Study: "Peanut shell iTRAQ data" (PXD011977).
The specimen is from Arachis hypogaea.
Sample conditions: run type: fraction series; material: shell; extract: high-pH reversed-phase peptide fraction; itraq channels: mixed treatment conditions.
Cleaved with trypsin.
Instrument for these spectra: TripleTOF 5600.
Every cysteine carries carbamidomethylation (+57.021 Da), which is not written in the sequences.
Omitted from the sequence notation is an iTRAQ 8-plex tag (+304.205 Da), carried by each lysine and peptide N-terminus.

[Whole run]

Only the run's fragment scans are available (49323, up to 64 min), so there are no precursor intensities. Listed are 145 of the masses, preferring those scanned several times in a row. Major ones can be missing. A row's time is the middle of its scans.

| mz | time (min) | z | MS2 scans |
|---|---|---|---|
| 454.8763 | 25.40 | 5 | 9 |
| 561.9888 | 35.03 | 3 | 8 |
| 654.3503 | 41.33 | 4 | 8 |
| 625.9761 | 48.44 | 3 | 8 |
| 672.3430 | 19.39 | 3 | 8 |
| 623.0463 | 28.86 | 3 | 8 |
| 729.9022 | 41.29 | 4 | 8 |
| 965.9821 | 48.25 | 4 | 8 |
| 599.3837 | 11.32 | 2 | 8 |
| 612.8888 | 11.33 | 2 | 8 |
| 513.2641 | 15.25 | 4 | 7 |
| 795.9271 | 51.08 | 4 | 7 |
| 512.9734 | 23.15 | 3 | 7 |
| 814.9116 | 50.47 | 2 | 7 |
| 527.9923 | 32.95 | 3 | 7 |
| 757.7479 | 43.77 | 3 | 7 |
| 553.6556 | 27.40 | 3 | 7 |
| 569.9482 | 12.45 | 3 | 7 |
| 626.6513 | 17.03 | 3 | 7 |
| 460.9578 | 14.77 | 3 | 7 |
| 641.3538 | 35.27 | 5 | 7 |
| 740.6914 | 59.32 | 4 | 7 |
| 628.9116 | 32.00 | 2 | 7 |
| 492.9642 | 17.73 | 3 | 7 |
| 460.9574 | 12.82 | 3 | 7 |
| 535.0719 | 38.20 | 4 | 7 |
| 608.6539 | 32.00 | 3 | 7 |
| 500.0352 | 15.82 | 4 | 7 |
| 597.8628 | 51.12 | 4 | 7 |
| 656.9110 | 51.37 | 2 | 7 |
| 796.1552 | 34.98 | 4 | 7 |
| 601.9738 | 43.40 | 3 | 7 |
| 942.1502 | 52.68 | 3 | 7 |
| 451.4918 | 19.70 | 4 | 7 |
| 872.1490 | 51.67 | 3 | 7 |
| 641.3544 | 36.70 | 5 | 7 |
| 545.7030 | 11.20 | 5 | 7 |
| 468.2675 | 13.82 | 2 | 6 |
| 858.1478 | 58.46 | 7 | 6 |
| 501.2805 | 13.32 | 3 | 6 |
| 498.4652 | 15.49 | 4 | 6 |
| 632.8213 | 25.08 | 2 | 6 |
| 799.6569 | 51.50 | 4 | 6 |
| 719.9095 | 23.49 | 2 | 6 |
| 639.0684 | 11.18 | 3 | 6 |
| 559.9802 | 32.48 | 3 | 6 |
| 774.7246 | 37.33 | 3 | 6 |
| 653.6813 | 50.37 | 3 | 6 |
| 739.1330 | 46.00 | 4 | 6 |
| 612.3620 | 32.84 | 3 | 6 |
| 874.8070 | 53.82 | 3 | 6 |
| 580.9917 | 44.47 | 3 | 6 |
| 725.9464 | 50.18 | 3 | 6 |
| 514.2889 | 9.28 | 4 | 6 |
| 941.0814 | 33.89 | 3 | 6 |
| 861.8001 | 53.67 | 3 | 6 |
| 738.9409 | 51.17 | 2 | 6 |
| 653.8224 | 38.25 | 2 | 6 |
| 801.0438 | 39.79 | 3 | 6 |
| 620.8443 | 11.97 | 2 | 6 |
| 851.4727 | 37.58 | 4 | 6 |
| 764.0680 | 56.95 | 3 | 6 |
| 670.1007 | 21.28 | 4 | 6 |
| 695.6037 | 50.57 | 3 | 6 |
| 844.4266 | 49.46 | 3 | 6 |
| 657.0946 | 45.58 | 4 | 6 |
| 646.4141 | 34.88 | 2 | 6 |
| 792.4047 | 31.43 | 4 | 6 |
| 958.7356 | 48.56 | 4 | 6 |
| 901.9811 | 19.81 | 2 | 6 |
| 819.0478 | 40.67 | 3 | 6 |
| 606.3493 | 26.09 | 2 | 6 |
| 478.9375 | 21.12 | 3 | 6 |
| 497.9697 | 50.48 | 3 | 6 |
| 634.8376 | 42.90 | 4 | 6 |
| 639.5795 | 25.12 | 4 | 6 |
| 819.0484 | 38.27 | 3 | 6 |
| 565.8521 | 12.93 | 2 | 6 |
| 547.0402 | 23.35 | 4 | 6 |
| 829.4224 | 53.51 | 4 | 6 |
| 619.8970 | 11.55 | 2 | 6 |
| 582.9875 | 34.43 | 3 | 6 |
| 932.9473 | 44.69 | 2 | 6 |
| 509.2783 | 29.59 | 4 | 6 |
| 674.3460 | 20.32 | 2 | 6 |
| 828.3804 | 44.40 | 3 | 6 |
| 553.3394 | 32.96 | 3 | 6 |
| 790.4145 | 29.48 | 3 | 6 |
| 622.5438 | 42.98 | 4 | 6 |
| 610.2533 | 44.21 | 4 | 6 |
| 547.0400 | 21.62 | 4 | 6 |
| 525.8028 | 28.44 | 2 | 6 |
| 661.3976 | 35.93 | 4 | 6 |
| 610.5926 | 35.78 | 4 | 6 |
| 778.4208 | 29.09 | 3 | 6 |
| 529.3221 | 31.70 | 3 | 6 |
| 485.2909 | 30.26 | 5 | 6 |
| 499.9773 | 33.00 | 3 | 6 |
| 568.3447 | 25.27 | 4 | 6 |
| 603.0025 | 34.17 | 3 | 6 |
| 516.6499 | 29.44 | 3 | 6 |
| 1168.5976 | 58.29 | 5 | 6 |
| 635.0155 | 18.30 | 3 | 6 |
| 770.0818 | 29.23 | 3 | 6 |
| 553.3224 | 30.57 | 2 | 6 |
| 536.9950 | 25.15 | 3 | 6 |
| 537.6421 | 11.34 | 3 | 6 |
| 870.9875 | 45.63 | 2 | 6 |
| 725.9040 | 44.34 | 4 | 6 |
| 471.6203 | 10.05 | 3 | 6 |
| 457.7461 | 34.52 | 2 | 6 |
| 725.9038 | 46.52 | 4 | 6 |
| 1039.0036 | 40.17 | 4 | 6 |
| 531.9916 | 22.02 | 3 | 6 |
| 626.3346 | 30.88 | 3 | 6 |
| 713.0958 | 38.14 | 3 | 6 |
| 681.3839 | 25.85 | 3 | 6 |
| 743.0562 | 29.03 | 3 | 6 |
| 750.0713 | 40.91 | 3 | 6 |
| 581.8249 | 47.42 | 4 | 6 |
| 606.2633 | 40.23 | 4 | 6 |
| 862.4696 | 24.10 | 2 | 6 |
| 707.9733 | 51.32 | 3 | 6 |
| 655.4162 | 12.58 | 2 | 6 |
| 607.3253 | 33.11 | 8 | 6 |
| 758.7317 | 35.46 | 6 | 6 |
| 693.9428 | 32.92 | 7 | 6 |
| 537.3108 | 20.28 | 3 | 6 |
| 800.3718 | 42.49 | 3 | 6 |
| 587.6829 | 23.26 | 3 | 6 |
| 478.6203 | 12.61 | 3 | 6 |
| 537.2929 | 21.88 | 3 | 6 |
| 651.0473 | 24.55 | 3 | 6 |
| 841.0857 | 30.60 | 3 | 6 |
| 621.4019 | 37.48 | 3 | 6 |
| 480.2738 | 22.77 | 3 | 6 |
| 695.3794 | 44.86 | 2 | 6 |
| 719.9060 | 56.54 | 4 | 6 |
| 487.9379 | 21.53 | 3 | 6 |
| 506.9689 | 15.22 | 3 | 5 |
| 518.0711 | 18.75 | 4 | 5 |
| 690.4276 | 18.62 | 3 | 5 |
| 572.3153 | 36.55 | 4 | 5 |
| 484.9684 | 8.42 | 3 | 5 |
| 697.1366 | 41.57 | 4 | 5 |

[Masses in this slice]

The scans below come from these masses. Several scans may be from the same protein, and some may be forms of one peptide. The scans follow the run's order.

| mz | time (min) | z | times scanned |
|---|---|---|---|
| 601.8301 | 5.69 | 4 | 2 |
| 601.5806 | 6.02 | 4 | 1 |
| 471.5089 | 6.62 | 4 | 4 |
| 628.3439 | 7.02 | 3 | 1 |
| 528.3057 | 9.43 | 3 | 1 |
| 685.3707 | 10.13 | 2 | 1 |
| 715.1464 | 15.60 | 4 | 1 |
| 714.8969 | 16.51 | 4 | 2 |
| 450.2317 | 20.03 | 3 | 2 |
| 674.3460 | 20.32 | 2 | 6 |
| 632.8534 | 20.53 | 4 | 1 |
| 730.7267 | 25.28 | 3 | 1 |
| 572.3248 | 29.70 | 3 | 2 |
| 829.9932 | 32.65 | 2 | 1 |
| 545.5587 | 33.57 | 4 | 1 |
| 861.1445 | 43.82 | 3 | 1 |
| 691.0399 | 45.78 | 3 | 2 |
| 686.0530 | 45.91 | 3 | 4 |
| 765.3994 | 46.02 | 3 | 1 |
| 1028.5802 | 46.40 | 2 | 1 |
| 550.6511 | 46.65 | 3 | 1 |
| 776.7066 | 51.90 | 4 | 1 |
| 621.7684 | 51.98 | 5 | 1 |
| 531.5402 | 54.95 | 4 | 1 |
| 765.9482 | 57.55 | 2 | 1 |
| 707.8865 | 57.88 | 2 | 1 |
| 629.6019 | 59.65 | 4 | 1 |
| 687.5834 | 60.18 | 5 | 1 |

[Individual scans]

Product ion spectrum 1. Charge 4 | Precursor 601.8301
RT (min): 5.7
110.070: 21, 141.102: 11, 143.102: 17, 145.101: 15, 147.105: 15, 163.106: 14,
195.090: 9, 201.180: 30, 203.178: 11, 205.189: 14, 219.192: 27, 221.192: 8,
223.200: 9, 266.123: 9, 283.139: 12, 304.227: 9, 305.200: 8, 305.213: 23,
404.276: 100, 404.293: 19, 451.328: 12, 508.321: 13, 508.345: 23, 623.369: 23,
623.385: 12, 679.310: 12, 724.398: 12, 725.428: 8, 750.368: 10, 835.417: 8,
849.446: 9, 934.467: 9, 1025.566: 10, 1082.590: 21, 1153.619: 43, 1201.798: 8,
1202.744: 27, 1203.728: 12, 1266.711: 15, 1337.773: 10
Possible peptides: {"VPANTTHGAIATNQTN[Deamidated]GK": "low, 60%", "anything else": "low, 40%"}
Source protein: GBF-interacting protein 1 N-terminal domain-containing protein (Ahy_A07g031133, A0A445C2Z9), if the peptide is right
Peak identities: y2 508.345, y3 623.369, b1 404.276, b7 1025.566, b8 1082.590, b9 1153.619, b10 1266.711, b11 1337.773, int HGA 266.123, int PAN 283.139, imm(H) 110.070, tag ion 305.213

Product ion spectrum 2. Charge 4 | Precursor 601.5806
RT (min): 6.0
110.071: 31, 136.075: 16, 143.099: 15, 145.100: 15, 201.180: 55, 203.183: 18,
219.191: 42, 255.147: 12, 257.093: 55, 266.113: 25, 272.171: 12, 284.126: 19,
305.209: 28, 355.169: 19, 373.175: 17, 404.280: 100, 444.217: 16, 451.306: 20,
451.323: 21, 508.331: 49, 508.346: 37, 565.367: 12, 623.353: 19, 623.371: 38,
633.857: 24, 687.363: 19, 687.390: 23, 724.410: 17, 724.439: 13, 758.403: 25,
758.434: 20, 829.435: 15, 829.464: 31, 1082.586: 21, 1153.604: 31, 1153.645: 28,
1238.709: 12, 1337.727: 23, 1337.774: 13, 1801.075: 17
Possible peptides: {"VPANTTHGAIATNQTNGK": "high, 90%"}
Source protein: GBF-interacting protein 1 N-terminal domain-containing protein (Ahy_A07g031133, A0A445C2Z9)
Peak identities: y1 451.323, y2 508.346, y12(2+) 758.403, b1 404.280, b8 1082.586, b9 1153.645, b10(2+) 633.857, b11 1337.727, imm(H) 110.071, tag ion 305.209

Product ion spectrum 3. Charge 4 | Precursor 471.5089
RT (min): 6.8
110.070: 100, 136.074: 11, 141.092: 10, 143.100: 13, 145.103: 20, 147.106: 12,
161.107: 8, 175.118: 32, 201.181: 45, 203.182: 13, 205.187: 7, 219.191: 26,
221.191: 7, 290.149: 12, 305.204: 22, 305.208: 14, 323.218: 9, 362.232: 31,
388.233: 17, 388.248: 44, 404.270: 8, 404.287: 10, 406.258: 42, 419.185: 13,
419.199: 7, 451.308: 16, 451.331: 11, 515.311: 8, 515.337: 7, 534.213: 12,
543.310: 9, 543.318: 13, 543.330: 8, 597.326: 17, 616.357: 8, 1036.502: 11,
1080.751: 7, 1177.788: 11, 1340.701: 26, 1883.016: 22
Possible peptides: {"THFGGLKDEDR": "very high, 99%"}
Source protein: NADH dehydrogenase [ubiquinone] flavoprotein 1, mitochondrial (DS421_19g659390, A0A6B9VDM5)
Peak identities: y1 175.118, y2 290.149, y3 419.185, y4 534.213, y8(2+) 597.326, y9 1340.701, b1 406.258, b2 543.318, p 1883.016, imm(H) 110.070

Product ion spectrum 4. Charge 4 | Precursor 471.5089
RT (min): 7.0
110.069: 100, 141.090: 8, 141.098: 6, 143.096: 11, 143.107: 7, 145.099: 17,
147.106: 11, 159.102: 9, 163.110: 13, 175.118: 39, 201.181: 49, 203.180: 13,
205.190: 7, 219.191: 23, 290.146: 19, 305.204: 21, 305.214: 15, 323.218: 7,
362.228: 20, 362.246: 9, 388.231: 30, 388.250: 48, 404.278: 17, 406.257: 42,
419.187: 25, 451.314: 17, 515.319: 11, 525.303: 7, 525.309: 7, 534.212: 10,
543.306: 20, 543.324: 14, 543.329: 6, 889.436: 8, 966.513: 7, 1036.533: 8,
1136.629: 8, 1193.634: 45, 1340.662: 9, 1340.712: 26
Same precursor as scan 3 and at about the same time. Shared peaks include that scan's b1, b2, y1, y2, y3, y4 and y9.
Possible peptides: {"THFGGLKDEDR": "very high, 99%"}
Source protein: NADH dehydrogenase [ubiquinone] flavoprotein 1, mitochondrial (DS421_19g659390, A0A6B9VDM5)
Peak identities: y1 175.118, y2 290.146, y3 419.187, y4 534.212, y5 966.513, y7 1136.629, y8 1193.634, y9 1340.712, b1 406.257, b2 543.324, b2-H2O 525.309, a2 515.319, imm(H) 110.069, tag ion 305.214

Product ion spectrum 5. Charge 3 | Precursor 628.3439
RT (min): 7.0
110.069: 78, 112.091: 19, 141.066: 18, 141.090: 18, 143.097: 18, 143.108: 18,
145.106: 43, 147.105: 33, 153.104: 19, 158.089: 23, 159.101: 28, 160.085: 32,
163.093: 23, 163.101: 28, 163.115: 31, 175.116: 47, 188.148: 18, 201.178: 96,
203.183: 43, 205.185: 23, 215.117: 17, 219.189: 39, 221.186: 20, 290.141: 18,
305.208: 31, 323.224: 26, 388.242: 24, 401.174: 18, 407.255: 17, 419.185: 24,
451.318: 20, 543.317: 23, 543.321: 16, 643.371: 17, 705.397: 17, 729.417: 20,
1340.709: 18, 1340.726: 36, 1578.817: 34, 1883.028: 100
Same neutral mass as scan 3, in a different charge state and at about the same time. Recurring here: that scan's b2, y1, y2, y3 and y9.
Possible peptides: {"THFGGLKDEDR": "high, 90%"}
Source protein: NADH dehydrogenase [ubiquinone] flavoprotein 1, mitochondrial (DS421_19g659390, A0A6B9VDM5)
Peak identities: y1 175.116, y2 290.141, y3 419.185, y9 1340.709, b2 543.317, y1-NH3 158.089, y3-H2O 401.174, imm(H) 110.069, tag ion 305.208

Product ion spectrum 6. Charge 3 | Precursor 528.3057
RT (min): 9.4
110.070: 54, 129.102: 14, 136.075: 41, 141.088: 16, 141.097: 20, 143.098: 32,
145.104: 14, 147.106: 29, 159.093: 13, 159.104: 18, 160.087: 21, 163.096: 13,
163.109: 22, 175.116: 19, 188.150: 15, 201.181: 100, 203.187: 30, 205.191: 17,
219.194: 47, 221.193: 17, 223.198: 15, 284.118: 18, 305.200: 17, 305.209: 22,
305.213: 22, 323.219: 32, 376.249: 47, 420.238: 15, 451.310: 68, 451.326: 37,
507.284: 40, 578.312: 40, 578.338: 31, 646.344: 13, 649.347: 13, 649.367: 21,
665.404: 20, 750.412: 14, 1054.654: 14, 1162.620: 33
Possible peptides: {"AMAATPADVK": "very high, 99%"}
Source protein: SHSP domain-containing protein (Ahy_A07g033254, A0A445C8Q9)
Peak identities: y1 451.326, y3 665.404, b1 376.249, b2 507.284, b3 578.338, b4 649.367, b5 750.412, tag ion 305.213

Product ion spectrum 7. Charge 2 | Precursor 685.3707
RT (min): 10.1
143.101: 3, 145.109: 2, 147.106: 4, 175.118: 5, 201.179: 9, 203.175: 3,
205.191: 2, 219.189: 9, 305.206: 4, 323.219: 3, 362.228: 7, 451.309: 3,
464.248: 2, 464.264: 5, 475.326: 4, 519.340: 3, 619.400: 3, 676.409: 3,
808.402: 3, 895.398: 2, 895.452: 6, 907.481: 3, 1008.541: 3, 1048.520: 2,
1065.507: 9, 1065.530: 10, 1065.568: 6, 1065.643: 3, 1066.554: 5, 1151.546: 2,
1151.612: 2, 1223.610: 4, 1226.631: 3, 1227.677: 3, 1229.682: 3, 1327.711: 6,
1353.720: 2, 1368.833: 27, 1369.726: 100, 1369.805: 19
Possible peptides: {"GLSSQEFAAR": "moderate, 75%", "anything else": "very low, 25%"}
Source protein: t-SNARE coiled-coil homology domain-containing protein (Ahy_A06g025882, A0A445CIZ1), if the peptide is right
Peak identities: y1 175.118, y4 464.264, y7 808.402, b1 362.228, b2 475.326

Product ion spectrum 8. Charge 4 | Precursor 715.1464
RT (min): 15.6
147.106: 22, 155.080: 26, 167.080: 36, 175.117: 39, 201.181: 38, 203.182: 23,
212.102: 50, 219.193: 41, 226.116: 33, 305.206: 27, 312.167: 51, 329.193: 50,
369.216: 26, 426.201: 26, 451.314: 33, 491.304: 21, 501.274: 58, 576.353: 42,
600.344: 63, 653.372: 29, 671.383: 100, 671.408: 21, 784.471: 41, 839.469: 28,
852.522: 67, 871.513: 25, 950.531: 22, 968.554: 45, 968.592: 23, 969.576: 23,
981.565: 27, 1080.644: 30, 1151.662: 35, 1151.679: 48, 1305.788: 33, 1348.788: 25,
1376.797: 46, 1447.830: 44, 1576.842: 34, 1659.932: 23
Possible peptides: {"KN[Deamidated]EVAPGAAETPNPSLAVATPGR via the M+1 peak": "moderate, 70%", "KN[Deamidated]EVAPGAAETPN[Deamidated]PSLAVATPGR": "very low, 20%"}
The extra dalton could be deamidation or an isotope peak.
Source protein: H15 domain-containing protein (Ahy_B05g075290, A0A444Z0V8)
Peak identities for the leading candidate: y1 175.117, y3 329.193, y5 501.274, y6 600.344, y7 671.383, y8 784.471, y9 871.513, y10 968.554, b3 981.565, b3(2+) 491.304, b4 1080.644, b5 1151.679, b5(2+) 576.353, b7(2+) 653.372, b8 1376.797, b9 1447.830, b11(2+) 839.469, y3-NH3 312.167, y10-H2O 950.531, b11-H2O 1659.932, int PG 155.080, int PN 212.102, int APG 226.116, int PSLA 369.216, int PGAAE 426.201

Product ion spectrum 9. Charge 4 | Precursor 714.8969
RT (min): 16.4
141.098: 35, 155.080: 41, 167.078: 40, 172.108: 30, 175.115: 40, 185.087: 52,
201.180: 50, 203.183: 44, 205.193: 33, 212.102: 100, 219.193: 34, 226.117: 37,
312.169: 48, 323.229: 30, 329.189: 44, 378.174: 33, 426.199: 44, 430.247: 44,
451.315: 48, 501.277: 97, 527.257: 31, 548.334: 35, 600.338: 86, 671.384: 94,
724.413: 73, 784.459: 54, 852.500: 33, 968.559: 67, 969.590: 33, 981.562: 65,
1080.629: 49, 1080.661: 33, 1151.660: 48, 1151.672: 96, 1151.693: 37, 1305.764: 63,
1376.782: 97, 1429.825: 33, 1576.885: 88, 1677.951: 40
Possible peptides: {"KN[Deamidated]EVAPGAAETPNPSLAVATPGR": "high, 95%"}
Source protein: H15 domain-containing protein (Ahy_B05g075290, A0A444Z0V8)
Peak identities: y3 329.189, y4 430.247, y5 501.277, y6 600.338, y7 671.384, y8 784.459, y10 968.559, b4 1080.661, b5 1151.693, b7 1305.764, b8 1376.782, b9(2+) 724.413, b10 1576.885, b11 1677.951, y3-NH3 312.169, b9-H2O 1429.825, int PN 212.102, int APG 226.117, int PGAAE 426.199

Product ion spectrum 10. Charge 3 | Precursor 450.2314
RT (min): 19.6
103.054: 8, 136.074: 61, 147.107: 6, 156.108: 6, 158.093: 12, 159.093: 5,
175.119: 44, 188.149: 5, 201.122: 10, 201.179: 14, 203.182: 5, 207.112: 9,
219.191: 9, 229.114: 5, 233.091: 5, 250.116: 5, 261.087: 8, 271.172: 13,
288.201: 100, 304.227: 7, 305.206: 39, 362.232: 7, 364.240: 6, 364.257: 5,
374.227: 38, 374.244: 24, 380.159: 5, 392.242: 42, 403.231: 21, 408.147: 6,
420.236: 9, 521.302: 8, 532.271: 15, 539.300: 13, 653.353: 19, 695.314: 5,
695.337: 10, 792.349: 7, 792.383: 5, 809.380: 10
Possible peptides: {"SFNYEDLR via the M+1 peak": "very high, 99%"}
Source protein: 2-oxoglutarate-dependent dioxygenase DAO (Ahy_A02g007594, A0A445ECP4)
Peak identities: y1 175.119, y2 288.201, y3 403.231, y4 532.271, y5 695.337, y6 809.380, b1 392.242, b3 653.353, y1-NH3 158.093, y2-NH3 271.172, y6-NH3 792.349, b2-H2O 521.302, a1 364.257, imm(Y) 136.074

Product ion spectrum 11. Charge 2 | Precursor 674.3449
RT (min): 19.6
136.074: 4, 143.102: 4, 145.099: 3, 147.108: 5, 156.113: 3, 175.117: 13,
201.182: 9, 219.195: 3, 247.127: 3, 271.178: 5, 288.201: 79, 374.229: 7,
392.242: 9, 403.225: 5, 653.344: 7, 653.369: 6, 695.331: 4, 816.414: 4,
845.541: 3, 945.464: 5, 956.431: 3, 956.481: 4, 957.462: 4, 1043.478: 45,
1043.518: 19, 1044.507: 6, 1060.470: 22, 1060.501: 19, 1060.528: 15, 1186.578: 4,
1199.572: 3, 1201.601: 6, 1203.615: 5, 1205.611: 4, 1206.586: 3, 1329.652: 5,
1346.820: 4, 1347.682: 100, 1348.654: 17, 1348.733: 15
Possible peptides: {"SFNYEDLR": "very high, 99%"}
Source protein: 2-oxoglutarate-dependent dioxygenase DAO (Ahy_A02g007594, A0A445ECP4)
Peak identities: y1 175.117, y2 288.201, y3 403.225, y5 695.331, y7 956.431, b1 392.242, b3 653.344, b4 816.414, b5 945.464, b6 1060.501, y2-NH3 271.178, b6-NH3 1043.478, p 1347.682, imm(Y) 136.074

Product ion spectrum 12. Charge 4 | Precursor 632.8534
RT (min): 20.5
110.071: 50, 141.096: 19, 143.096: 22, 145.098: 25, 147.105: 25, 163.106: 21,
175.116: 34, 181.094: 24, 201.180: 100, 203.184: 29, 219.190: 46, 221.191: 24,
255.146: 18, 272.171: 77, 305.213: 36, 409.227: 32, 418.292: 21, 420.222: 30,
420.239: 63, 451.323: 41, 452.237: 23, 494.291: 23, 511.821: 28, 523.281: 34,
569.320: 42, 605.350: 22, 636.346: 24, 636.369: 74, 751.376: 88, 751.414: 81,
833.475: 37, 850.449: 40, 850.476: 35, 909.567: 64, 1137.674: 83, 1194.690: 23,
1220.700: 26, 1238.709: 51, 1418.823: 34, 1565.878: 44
Possible peptides: {"DGKIDTPTELVDLNHPR": "very high, 99%"}
Source protein: 2-oxoglutarate-dependent dioxygenase DAO (Ahy_A02g007594, A0A445ECP4)
Peak identities: y1 175.116, y2 272.171, y3 409.227, y4 523.281, y5 636.346, y6 751.376, y7 850.449, b1 420.239, b3 909.567, b4(2+) 511.821, b5 1137.674, b6 1238.709, b9 1565.878, y2-NH3 255.146, b6-H2O 1220.700, b8-H2O 1418.823, imm(H) 110.071, tag ion 305.213

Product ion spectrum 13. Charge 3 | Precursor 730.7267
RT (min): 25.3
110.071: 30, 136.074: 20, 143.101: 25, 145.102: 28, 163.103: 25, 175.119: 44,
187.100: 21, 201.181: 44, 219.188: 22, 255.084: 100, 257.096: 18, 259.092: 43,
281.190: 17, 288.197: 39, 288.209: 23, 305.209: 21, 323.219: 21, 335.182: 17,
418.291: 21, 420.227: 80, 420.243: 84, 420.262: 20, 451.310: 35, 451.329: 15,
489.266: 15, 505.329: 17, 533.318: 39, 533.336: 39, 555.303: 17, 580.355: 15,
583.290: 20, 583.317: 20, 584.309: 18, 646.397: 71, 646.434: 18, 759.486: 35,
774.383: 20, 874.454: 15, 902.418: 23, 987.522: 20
Possible peptides: {"DIILAGTSQNVQNEDLR": "high, 90%"}
Source protein: H15 domain-containing protein (Ahy_B05g075290, A0A444Z0V8)
Peak identities: y1 175.119, y2 288.209, y6 774.383, b1 420.243, b2 533.318, b3 646.397, b4 759.486, a2 505.329

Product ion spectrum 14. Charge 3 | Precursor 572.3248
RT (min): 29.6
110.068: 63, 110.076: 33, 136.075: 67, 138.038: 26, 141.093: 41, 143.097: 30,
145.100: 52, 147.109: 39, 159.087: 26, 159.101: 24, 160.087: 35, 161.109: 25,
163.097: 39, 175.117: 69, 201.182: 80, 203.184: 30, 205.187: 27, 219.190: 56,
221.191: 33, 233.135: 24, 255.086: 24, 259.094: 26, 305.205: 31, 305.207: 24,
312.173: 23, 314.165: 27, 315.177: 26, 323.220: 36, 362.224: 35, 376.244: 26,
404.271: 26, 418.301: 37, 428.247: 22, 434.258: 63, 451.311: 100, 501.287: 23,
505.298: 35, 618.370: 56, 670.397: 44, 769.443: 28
Possible peptides: {"EALQAEVGLPIDR": "very high, 99%"}
Source protein: Granule-bound starch synthase 1, chloroplastic/amyloplastic (Ahy_B02g057701, A0A445ACM0)
Peak identities: y1 175.117, y6 670.397, y7 769.443, b1 434.258, b2 505.298, b3 618.370

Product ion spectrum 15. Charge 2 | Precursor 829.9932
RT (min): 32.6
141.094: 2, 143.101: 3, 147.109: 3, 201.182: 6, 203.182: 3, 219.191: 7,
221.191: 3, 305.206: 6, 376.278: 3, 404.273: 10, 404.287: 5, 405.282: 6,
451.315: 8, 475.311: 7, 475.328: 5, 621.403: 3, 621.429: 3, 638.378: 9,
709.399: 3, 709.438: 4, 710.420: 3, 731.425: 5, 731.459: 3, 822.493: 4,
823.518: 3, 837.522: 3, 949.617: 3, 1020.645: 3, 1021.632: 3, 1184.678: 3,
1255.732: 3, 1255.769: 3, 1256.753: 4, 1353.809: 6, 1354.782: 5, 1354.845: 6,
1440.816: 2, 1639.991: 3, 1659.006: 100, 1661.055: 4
Possible peptides: {"LGYIAESIGK": "low, 60%", "anything else": "low, 40%"}
Source protein: SWIM-type domain-containing protein (Ahy_A08g038832, A0A445BUI0), if the peptide is right
Peak identities: y1 451.315, y3 621.429, y7 1021.632, y8 1184.678, b2 475.311, b3 638.378, b5 822.493

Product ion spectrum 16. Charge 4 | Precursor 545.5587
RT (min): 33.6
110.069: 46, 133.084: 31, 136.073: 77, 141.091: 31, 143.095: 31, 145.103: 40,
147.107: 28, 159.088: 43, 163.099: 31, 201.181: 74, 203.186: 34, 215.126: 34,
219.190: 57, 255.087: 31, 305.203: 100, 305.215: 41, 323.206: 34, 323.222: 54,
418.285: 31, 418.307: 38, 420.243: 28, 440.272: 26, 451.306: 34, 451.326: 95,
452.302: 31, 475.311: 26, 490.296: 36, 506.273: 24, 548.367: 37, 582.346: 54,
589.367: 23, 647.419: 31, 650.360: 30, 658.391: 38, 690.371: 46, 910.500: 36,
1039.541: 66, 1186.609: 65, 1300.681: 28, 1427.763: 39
Possible peptides: {"GQVSPHEFLQAVMK": "very high, 99%"}
Source protein: U4/U6.U5 tri-snRNP-associated protein (Ahy_A06g030611, A0A445CWU3)
Peak identities: y1 451.326, b2 490.296, b3 589.367, b6 910.500, b7 1039.541, b8 1186.609, b9(2+) 650.360, b10 1427.763, b4-H2O 658.391, imm(H) 110.069, tag ion 305.215

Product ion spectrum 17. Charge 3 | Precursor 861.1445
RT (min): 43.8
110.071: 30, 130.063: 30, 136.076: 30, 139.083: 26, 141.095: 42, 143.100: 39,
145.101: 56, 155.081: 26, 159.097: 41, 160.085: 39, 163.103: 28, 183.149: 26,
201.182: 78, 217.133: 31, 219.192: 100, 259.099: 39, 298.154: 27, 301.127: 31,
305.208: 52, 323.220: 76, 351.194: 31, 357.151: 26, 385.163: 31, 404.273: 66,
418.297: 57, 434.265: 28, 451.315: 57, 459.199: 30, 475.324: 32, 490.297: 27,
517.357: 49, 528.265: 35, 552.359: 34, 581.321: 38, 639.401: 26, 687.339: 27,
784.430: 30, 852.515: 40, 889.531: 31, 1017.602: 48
Possible peptides: {"VLVGSEQGPMQLWNVSTK": "high, 90%"}
Source protein: Uncharacterized protein (Ahy_A01g004771, A0A445EX65)
Peak identities: y1 451.315, y2 552.359, y3 639.401, y5 852.515, b1 404.273, b2 517.357, b6 889.531, b7 1017.602

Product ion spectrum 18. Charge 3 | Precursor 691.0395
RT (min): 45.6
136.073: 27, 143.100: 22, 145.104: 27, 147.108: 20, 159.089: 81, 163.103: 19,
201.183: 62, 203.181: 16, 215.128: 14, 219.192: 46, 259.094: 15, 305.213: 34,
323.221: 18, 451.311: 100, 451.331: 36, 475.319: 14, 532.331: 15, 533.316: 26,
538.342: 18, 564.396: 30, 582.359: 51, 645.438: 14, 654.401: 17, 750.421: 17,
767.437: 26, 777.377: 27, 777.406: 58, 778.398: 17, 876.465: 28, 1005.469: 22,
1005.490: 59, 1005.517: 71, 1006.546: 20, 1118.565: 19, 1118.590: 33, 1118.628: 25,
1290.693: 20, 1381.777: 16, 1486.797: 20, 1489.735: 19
Possible peptides: {"LDEDVEIWNAMK": "very high, 99%"}
Source protein: Methyltransferase (Ahy_A10g048378, A0A445B4Z9)
Peak identities: y1 451.311, y2 582.359, y4 767.437, b2 533.316, b4 777.406, b5 876.465, b6 1005.517, b7 1118.590, b10 1489.735, y4-NH3 750.421, tag ion 305.213

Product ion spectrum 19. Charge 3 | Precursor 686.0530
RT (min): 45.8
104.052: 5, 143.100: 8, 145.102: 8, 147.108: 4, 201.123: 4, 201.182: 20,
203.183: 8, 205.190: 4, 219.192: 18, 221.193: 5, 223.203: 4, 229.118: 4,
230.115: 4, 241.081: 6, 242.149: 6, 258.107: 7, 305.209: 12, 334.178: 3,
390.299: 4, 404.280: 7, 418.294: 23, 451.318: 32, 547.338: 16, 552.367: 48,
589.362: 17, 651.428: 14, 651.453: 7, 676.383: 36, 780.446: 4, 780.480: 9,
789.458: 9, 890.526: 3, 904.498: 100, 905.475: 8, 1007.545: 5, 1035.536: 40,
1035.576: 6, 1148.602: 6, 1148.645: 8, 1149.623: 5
Possible peptides: {"LEEIDMLQEVTK": "very high, 99%"}
Source protein: NADH dehydrogenase [ubiquinone] flavoprotein 1, mitochondrial (DS421_19g659390, A0A6B9VDM5)
Peak identities: y1 451.318, y2 552.367, y3 651.428, y4 780.480, b1 418.294, b2 547.338, b3 676.383, b4 789.458, b5 904.498, b6 1035.536, b7 1148.602, y5-H2O 890.526, a1 390.299, a6 1007.545, int VT 201.123, int ID 229.118, int QE-CO 230.115, int LQ 242.149, int QE 258.107, imm(M) 104.052

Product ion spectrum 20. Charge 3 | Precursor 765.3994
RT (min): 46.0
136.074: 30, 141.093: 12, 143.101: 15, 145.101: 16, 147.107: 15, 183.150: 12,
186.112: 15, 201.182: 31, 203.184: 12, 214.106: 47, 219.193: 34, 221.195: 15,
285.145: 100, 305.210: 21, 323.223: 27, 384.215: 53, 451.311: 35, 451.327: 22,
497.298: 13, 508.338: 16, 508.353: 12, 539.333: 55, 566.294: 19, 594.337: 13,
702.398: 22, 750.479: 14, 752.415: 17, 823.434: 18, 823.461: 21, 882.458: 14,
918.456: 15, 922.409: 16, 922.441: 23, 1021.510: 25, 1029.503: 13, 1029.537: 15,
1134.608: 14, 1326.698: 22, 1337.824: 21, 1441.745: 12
Possible peptides: {"NICDDVLMDYDALK via the M+1 peak": "low, 40%", "anything else": "low, 60%"}
Source protein: NADH dehydrogenase [ubiquinone] flavoprotein 1, mitochondrial (DS421_19g659390, A0A6B9VDM5), if the peptide is right
Peak identities: y1 451.311, y4 750.479, b5 922.409, b6 1021.510, imm(Y) 136.074, tag ion 305.210

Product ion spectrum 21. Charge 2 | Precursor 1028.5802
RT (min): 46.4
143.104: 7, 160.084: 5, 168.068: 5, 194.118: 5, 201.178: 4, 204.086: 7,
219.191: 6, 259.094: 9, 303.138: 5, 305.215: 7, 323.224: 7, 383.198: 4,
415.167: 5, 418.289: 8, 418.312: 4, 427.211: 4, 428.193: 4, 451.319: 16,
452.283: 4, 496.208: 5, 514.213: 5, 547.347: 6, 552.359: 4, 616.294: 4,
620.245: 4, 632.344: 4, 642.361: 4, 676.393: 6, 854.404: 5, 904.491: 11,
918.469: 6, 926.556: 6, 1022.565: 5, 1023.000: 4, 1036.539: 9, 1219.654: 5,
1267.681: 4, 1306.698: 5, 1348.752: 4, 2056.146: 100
The same neutral mass as scan 19, at another charge. The peaks in common include that scan's b1, b2, b3, b5, y1 and y2.
Possible peptides: {"LEEIDMLQEVTK": "very high, 99%"}
Source protein: NADH dehydrogenase [ubiquinone] flavoprotein 1, mitochondrial (DS421_19g659390, A0A6B9VDM5)
Peak identities: y1 451.319, y2 552.359, y8 1267.681, b1 418.289, b2 547.347, b3 676.393, b5 904.491, p 2056.146

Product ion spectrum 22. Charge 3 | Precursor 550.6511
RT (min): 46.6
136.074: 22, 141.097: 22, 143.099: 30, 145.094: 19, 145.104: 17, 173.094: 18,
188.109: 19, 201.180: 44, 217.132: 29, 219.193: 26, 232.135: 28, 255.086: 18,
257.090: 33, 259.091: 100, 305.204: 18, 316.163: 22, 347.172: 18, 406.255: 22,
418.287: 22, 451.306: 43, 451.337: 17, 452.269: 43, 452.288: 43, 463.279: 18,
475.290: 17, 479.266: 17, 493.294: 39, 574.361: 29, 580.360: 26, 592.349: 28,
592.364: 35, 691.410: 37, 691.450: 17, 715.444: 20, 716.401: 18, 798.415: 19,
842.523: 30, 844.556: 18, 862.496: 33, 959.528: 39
Possible peptides: {"TSVVPFAAIIDGR": "low, 45%", "anything else": "low, 55%"}
Source protein: NnrU domain-containing protein (Ahy_B04g069063, A0A444ZBI5), if the peptide is right
Peak identities: y3 347.172, y9 959.528, b1 406.255, b2 493.294, b3 592.364, b2-H2O 475.290, b3-H2O 574.361

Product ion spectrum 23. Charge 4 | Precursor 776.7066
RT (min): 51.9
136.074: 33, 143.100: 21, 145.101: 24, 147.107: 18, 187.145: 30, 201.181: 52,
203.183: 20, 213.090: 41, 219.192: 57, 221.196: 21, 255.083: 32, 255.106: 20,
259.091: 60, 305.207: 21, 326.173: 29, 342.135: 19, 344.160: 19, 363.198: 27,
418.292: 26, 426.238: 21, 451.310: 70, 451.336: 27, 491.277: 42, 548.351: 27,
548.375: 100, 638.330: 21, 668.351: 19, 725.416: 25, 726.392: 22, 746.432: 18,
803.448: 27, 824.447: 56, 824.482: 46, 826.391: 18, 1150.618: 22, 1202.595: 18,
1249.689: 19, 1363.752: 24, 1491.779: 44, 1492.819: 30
Possible peptides: {"DAPHVPTQVNQIPDLVTLSLLPK": "high, 90%"}
Source protein: Uncharacterized protein (Ahy_A01g004771, A0A445EX65)
Peak identities: y1 451.310, y2 548.375, b2 491.277, b4(2+) 363.198, b5 824.447, b8 1150.618, b9 1249.689, b10 1363.752, b11 1491.779, int IPD 326.173, int VPTQ 426.238

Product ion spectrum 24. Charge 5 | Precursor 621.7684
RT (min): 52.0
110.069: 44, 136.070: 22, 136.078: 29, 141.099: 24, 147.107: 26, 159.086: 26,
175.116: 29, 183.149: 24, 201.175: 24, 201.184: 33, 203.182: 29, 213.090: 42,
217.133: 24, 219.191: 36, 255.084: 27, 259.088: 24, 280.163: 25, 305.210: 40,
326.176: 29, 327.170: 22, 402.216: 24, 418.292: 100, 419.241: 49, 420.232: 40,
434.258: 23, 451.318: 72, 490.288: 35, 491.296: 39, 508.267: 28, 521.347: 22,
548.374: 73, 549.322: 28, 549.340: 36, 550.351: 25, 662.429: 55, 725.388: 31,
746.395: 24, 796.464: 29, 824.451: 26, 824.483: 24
Possible peptides: {"DAPHVPTQVNQIPDLVTLSLLPK via the M+1 peak": "high, 85%", "anything else": "very low, 15%"}
Source protein: Uncharacterized protein (Ahy_A01g004771, A0A445EX65)
Peak identities: y1 451.318, y2 548.374, b1 420.232, b4 725.388, b5 824.451, b11(2+) 746.395, a5 796.464, imm(H) 110.069, tag ion 305.210

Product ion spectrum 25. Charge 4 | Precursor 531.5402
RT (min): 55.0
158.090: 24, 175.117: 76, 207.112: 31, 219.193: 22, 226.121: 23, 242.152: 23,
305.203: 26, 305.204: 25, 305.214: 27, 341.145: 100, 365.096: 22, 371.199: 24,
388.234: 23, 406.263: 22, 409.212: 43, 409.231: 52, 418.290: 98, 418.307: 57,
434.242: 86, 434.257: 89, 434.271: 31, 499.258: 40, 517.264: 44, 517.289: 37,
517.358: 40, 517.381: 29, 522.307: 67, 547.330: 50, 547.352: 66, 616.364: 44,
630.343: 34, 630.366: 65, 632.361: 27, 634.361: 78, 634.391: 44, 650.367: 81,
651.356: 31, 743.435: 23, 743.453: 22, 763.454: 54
Possible peptides: {"ELSPQDAAMLIQISFR": "very high, 99%"}
Source protein: BAG domain-containing protein (Ahy_B03g067376, A0A445A6Q1)
Peak identities: y1 175.117, y3 409.212, y4 522.307, y5 650.367, y6 763.454, b1 434.257, b2 547.330, b3 634.361, y1-NH3 158.090, y5-H2O 632.361, b3-H2O 616.364, a1 406.263, int PQD 341.145, tag ion 305.214

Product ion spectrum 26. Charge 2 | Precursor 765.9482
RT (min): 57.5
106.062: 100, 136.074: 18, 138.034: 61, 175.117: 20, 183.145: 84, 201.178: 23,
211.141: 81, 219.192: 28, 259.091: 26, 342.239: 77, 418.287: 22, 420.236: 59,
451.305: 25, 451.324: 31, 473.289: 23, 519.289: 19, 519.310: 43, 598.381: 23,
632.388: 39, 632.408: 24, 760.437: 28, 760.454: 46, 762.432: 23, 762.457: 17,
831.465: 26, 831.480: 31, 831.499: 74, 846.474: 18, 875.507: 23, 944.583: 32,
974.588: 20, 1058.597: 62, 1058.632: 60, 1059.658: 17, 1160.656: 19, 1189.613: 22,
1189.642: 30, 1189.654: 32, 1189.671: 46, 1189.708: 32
Possible peptides: {"DVLQALNMPIL": "very high, 99%"}
Source protein: ATP synthase mitochondrial F1 complex assembly factor (Ahy_B10g105646, A0A444X8W5)
Peak identities: y3 342.239, b1 420.236, b2 519.310, b3 632.388, b4 760.454, b5 831.480, b6 944.583, b7 1058.632, b8 1189.654

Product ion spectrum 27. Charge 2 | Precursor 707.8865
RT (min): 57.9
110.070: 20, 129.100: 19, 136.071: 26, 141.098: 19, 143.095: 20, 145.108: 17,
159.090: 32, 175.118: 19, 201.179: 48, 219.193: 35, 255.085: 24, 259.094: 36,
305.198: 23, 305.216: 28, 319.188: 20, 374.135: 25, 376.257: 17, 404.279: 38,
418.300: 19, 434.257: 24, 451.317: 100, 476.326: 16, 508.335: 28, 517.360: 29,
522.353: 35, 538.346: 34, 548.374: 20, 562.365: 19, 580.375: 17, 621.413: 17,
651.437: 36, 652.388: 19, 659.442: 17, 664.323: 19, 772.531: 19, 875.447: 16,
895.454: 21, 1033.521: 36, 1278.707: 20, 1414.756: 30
Possible peptides: unassigned

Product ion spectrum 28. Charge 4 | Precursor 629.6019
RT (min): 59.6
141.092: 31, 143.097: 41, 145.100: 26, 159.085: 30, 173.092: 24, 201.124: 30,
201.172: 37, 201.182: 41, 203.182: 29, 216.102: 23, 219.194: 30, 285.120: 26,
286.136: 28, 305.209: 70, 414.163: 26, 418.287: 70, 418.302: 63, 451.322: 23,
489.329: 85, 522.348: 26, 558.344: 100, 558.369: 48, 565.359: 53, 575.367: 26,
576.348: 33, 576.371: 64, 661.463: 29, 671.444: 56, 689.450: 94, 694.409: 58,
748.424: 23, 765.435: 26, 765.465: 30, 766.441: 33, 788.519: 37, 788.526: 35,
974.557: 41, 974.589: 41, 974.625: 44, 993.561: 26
Possible peptides: {"IASLVADVFSNTEVAENK": "very high, 99%"}
Source protein: NAD(P)-binding domain-containing protein (Ahy_B03g068348, A0A445A9P7)
Peak identities: y1 451.322, y2 565.359, y3 694.409, y4 765.435, y6 993.561, b1 418.302, b2 489.329, b3 576.371, b4 689.450, b5 788.519, b7 974.589, y4-NH3 748.424, b3-H2O 558.344, b4-H2O 671.444, a4 661.463, int SL 201.124, int NT 216.102

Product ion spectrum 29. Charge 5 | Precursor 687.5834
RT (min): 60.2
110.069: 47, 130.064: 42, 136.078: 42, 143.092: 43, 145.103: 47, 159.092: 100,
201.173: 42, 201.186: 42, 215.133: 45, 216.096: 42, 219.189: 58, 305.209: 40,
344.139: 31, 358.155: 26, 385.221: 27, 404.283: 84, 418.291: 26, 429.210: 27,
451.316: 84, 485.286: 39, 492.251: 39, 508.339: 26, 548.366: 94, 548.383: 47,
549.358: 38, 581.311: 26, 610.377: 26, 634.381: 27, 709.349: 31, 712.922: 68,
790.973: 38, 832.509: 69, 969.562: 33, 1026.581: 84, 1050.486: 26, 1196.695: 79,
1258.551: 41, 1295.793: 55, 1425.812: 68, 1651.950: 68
Possible peptides: {"VISEVHGIGVEVGAVEWIISQYDTPK": "high, 90%"}
Source protein: Glycosyltransferase (Ahy_B09g096031, A0A444XIE1)
Peak identities: y1 451.316, y2 548.366, b1 404.283, b5 832.509, b6 969.562, b6(2+) 485.286, b7 1026.581, b9 1196.695, b14 1651.950, int SQ 216.096, int EWI 429.210, imm(H) 110.069, imm(Y) 136.078, imm(W) 159.092

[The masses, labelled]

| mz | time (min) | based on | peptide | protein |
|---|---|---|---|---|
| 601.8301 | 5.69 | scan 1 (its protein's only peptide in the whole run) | VPANTTHGAIATNQTN[Deamidated]GK (uncertain) | GBF-interacting protein 1 N-terminal domain-containing protein (A0A445C2Z9), if the peptide is right (rests on one peptide) |
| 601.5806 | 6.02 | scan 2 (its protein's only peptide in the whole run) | VPANTTHGAIATNQTNGK | GBF-interacting protein 1 N-terminal domain-containing protein (A0A445C2Z9) (rests on one peptide) |
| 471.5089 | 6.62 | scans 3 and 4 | THFGGLKDEDR | NADH dehydrogenase [ubiquinone] flavoprotein 1, mitochondrial (A0A6B9VDM5) |
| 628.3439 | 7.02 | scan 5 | THFGGLKDEDR | NADH dehydrogenase [ubiquinone] flavoprotein 1, mitochondrial (A0A6B9VDM5) |
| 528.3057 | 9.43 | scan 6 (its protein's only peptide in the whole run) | AMAATPADVK | SHSP domain-containing protein (A0A445C8Q9) (rests on one peptide) |
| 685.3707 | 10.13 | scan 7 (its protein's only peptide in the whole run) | GLSSQEFAAR (uncertain) | t-SNARE coiled-coil homology domain-containing protein (A0A445CIZ1), if the peptide is right (rests on one peptide) |
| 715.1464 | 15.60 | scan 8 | KN[Deamidated]EVAPGAAETPNPSLAVATPGR via the M+1 peak (uncertain) | H15 domain-containing protein (A0A444Z0V8) |
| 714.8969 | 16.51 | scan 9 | KN[Deamidated]EVAPGAAETPNPSLAVATPGR | H15 domain-containing protein (A0A444Z0V8) |
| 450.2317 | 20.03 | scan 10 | SFNYEDLR via the M+1 peak | 2-oxoglutarate-dependent dioxygenase DAO (A0A445ECP4) |
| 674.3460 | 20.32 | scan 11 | SFNYEDLR | 2-oxoglutarate-dependent dioxygenase DAO (A0A445ECP4) |
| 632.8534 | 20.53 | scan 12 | DGKIDTPTELVDLNHPR | 2-oxoglutarate-dependent dioxygenase DAO (A0A445ECP4) |
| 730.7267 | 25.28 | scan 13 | DIILAGTSQNVQNEDLR | H15 domain-containing protein (A0A444Z0V8) |
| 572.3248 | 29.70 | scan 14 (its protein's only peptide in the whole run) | EALQAEVGLPIDR | Granule-bound starch synthase 1, chloroplastic/amyloplastic (A0A445ACM0) (rests on one peptide) |
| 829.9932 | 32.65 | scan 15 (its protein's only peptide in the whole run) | LGYIAESIGK (uncertain) | SWIM-type domain-containing protein (A0A445BUI0), if the peptide is right (rests on one peptide) |
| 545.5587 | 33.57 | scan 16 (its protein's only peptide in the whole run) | GQVSPHEFLQAVMK | U4/U6.U5 tri-snRNP-associated protein (A0A445CWU3) (rests on one peptide) |
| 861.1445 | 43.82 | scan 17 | VLVGSEQGPMQLWNVSTK | Uncharacterized protein (A0A445EX65) |
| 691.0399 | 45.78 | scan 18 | LDEDVEIWNAMK | Methyltransferase (A0A445B4Z9) |
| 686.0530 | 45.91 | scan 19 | LEEIDMLQEVTK | NADH dehydrogenase [ubiquinone] flavoprotein 1, mitochondrial (A0A6B9VDM5) |
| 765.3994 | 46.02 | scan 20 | NICDDVLMDYDALK via the M+1 peak (only a guess) | NADH dehydrogenase [ubiquinone] flavoprotein 1, mitochondrial (A0A6B9VDM5), if the peptide is right |
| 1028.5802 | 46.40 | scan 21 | LEEIDMLQEVTK | NADH dehydrogenase [ubiquinone] flavoprotein 1, mitochondrial (A0A6B9VDM5) |
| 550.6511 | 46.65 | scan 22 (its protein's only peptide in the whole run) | TSVVPFAAIIDGR (only a guess) | NnrU domain-containing protein (A0A444ZBI5), if the peptide is right (rests on one peptide) |
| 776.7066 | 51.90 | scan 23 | DAPHVPTQVNQIPDLVTLSLLPK | Uncharacterized protein (A0A445EX65) |
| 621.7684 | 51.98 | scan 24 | DAPHVPTQVNQIPDLVTLSLLPK via the M+1 peak | Uncharacterized protein (A0A445EX65) |
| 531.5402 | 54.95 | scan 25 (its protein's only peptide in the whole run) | ELSPQDAAMLIQISFR | BAG domain-containing protein (A0A445A6Q1) (rests on one peptide) |
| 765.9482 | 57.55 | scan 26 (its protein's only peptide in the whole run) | DVLQALNMPIL | ATP synthase mitochondrial F1 complex assembly factor (A0A444X8W5) (rests on one peptide) |
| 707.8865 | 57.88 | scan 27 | unknown | - |
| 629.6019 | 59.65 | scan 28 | IASLVADVFSNTEVAENK | NAD(P)-binding domain-containing protein (A0A445A9P7) |
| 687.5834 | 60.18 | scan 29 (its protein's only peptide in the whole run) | VISEVHGIGVEVGAVEWIISQYDTPK | Glycosyltransferase (A0A444XIE1) (rests on one peptide) |

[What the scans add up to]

- Scans 3, 4, 5, 19 and 21: 2 peptides of NADH dehydrogenase [ubiquinone] flavoprotein 1, mitochondrial (DS421_19g659390, A0A6B9VDM5). These scans cover residues 50-60 and 426-437 of its 483 residues. Scan 20 may belong here too.
- Scans 8, 9 and 13: 2 peptides of H15 domain-containing protein (Ahy_B05g075290, A0A444Z0V8). These scans cover residues 210-232 and 384-400 of its 529 residues.
- Scans 10, 11 and 12: 2 peptides of 2-oxoglutarate-dependent dioxygenase DAO (Ahy_A02g007594, A0A445ECP4). These scans cover residues 268-284 and 288-295 of its 315 residues.
- Scans 17, 23 and 24: 2 peptides of Uncharacterized protein (Ahy_A01g004771, A0A445EX65). These scans cover residues 156-173 and 679-701 of its 909 residues.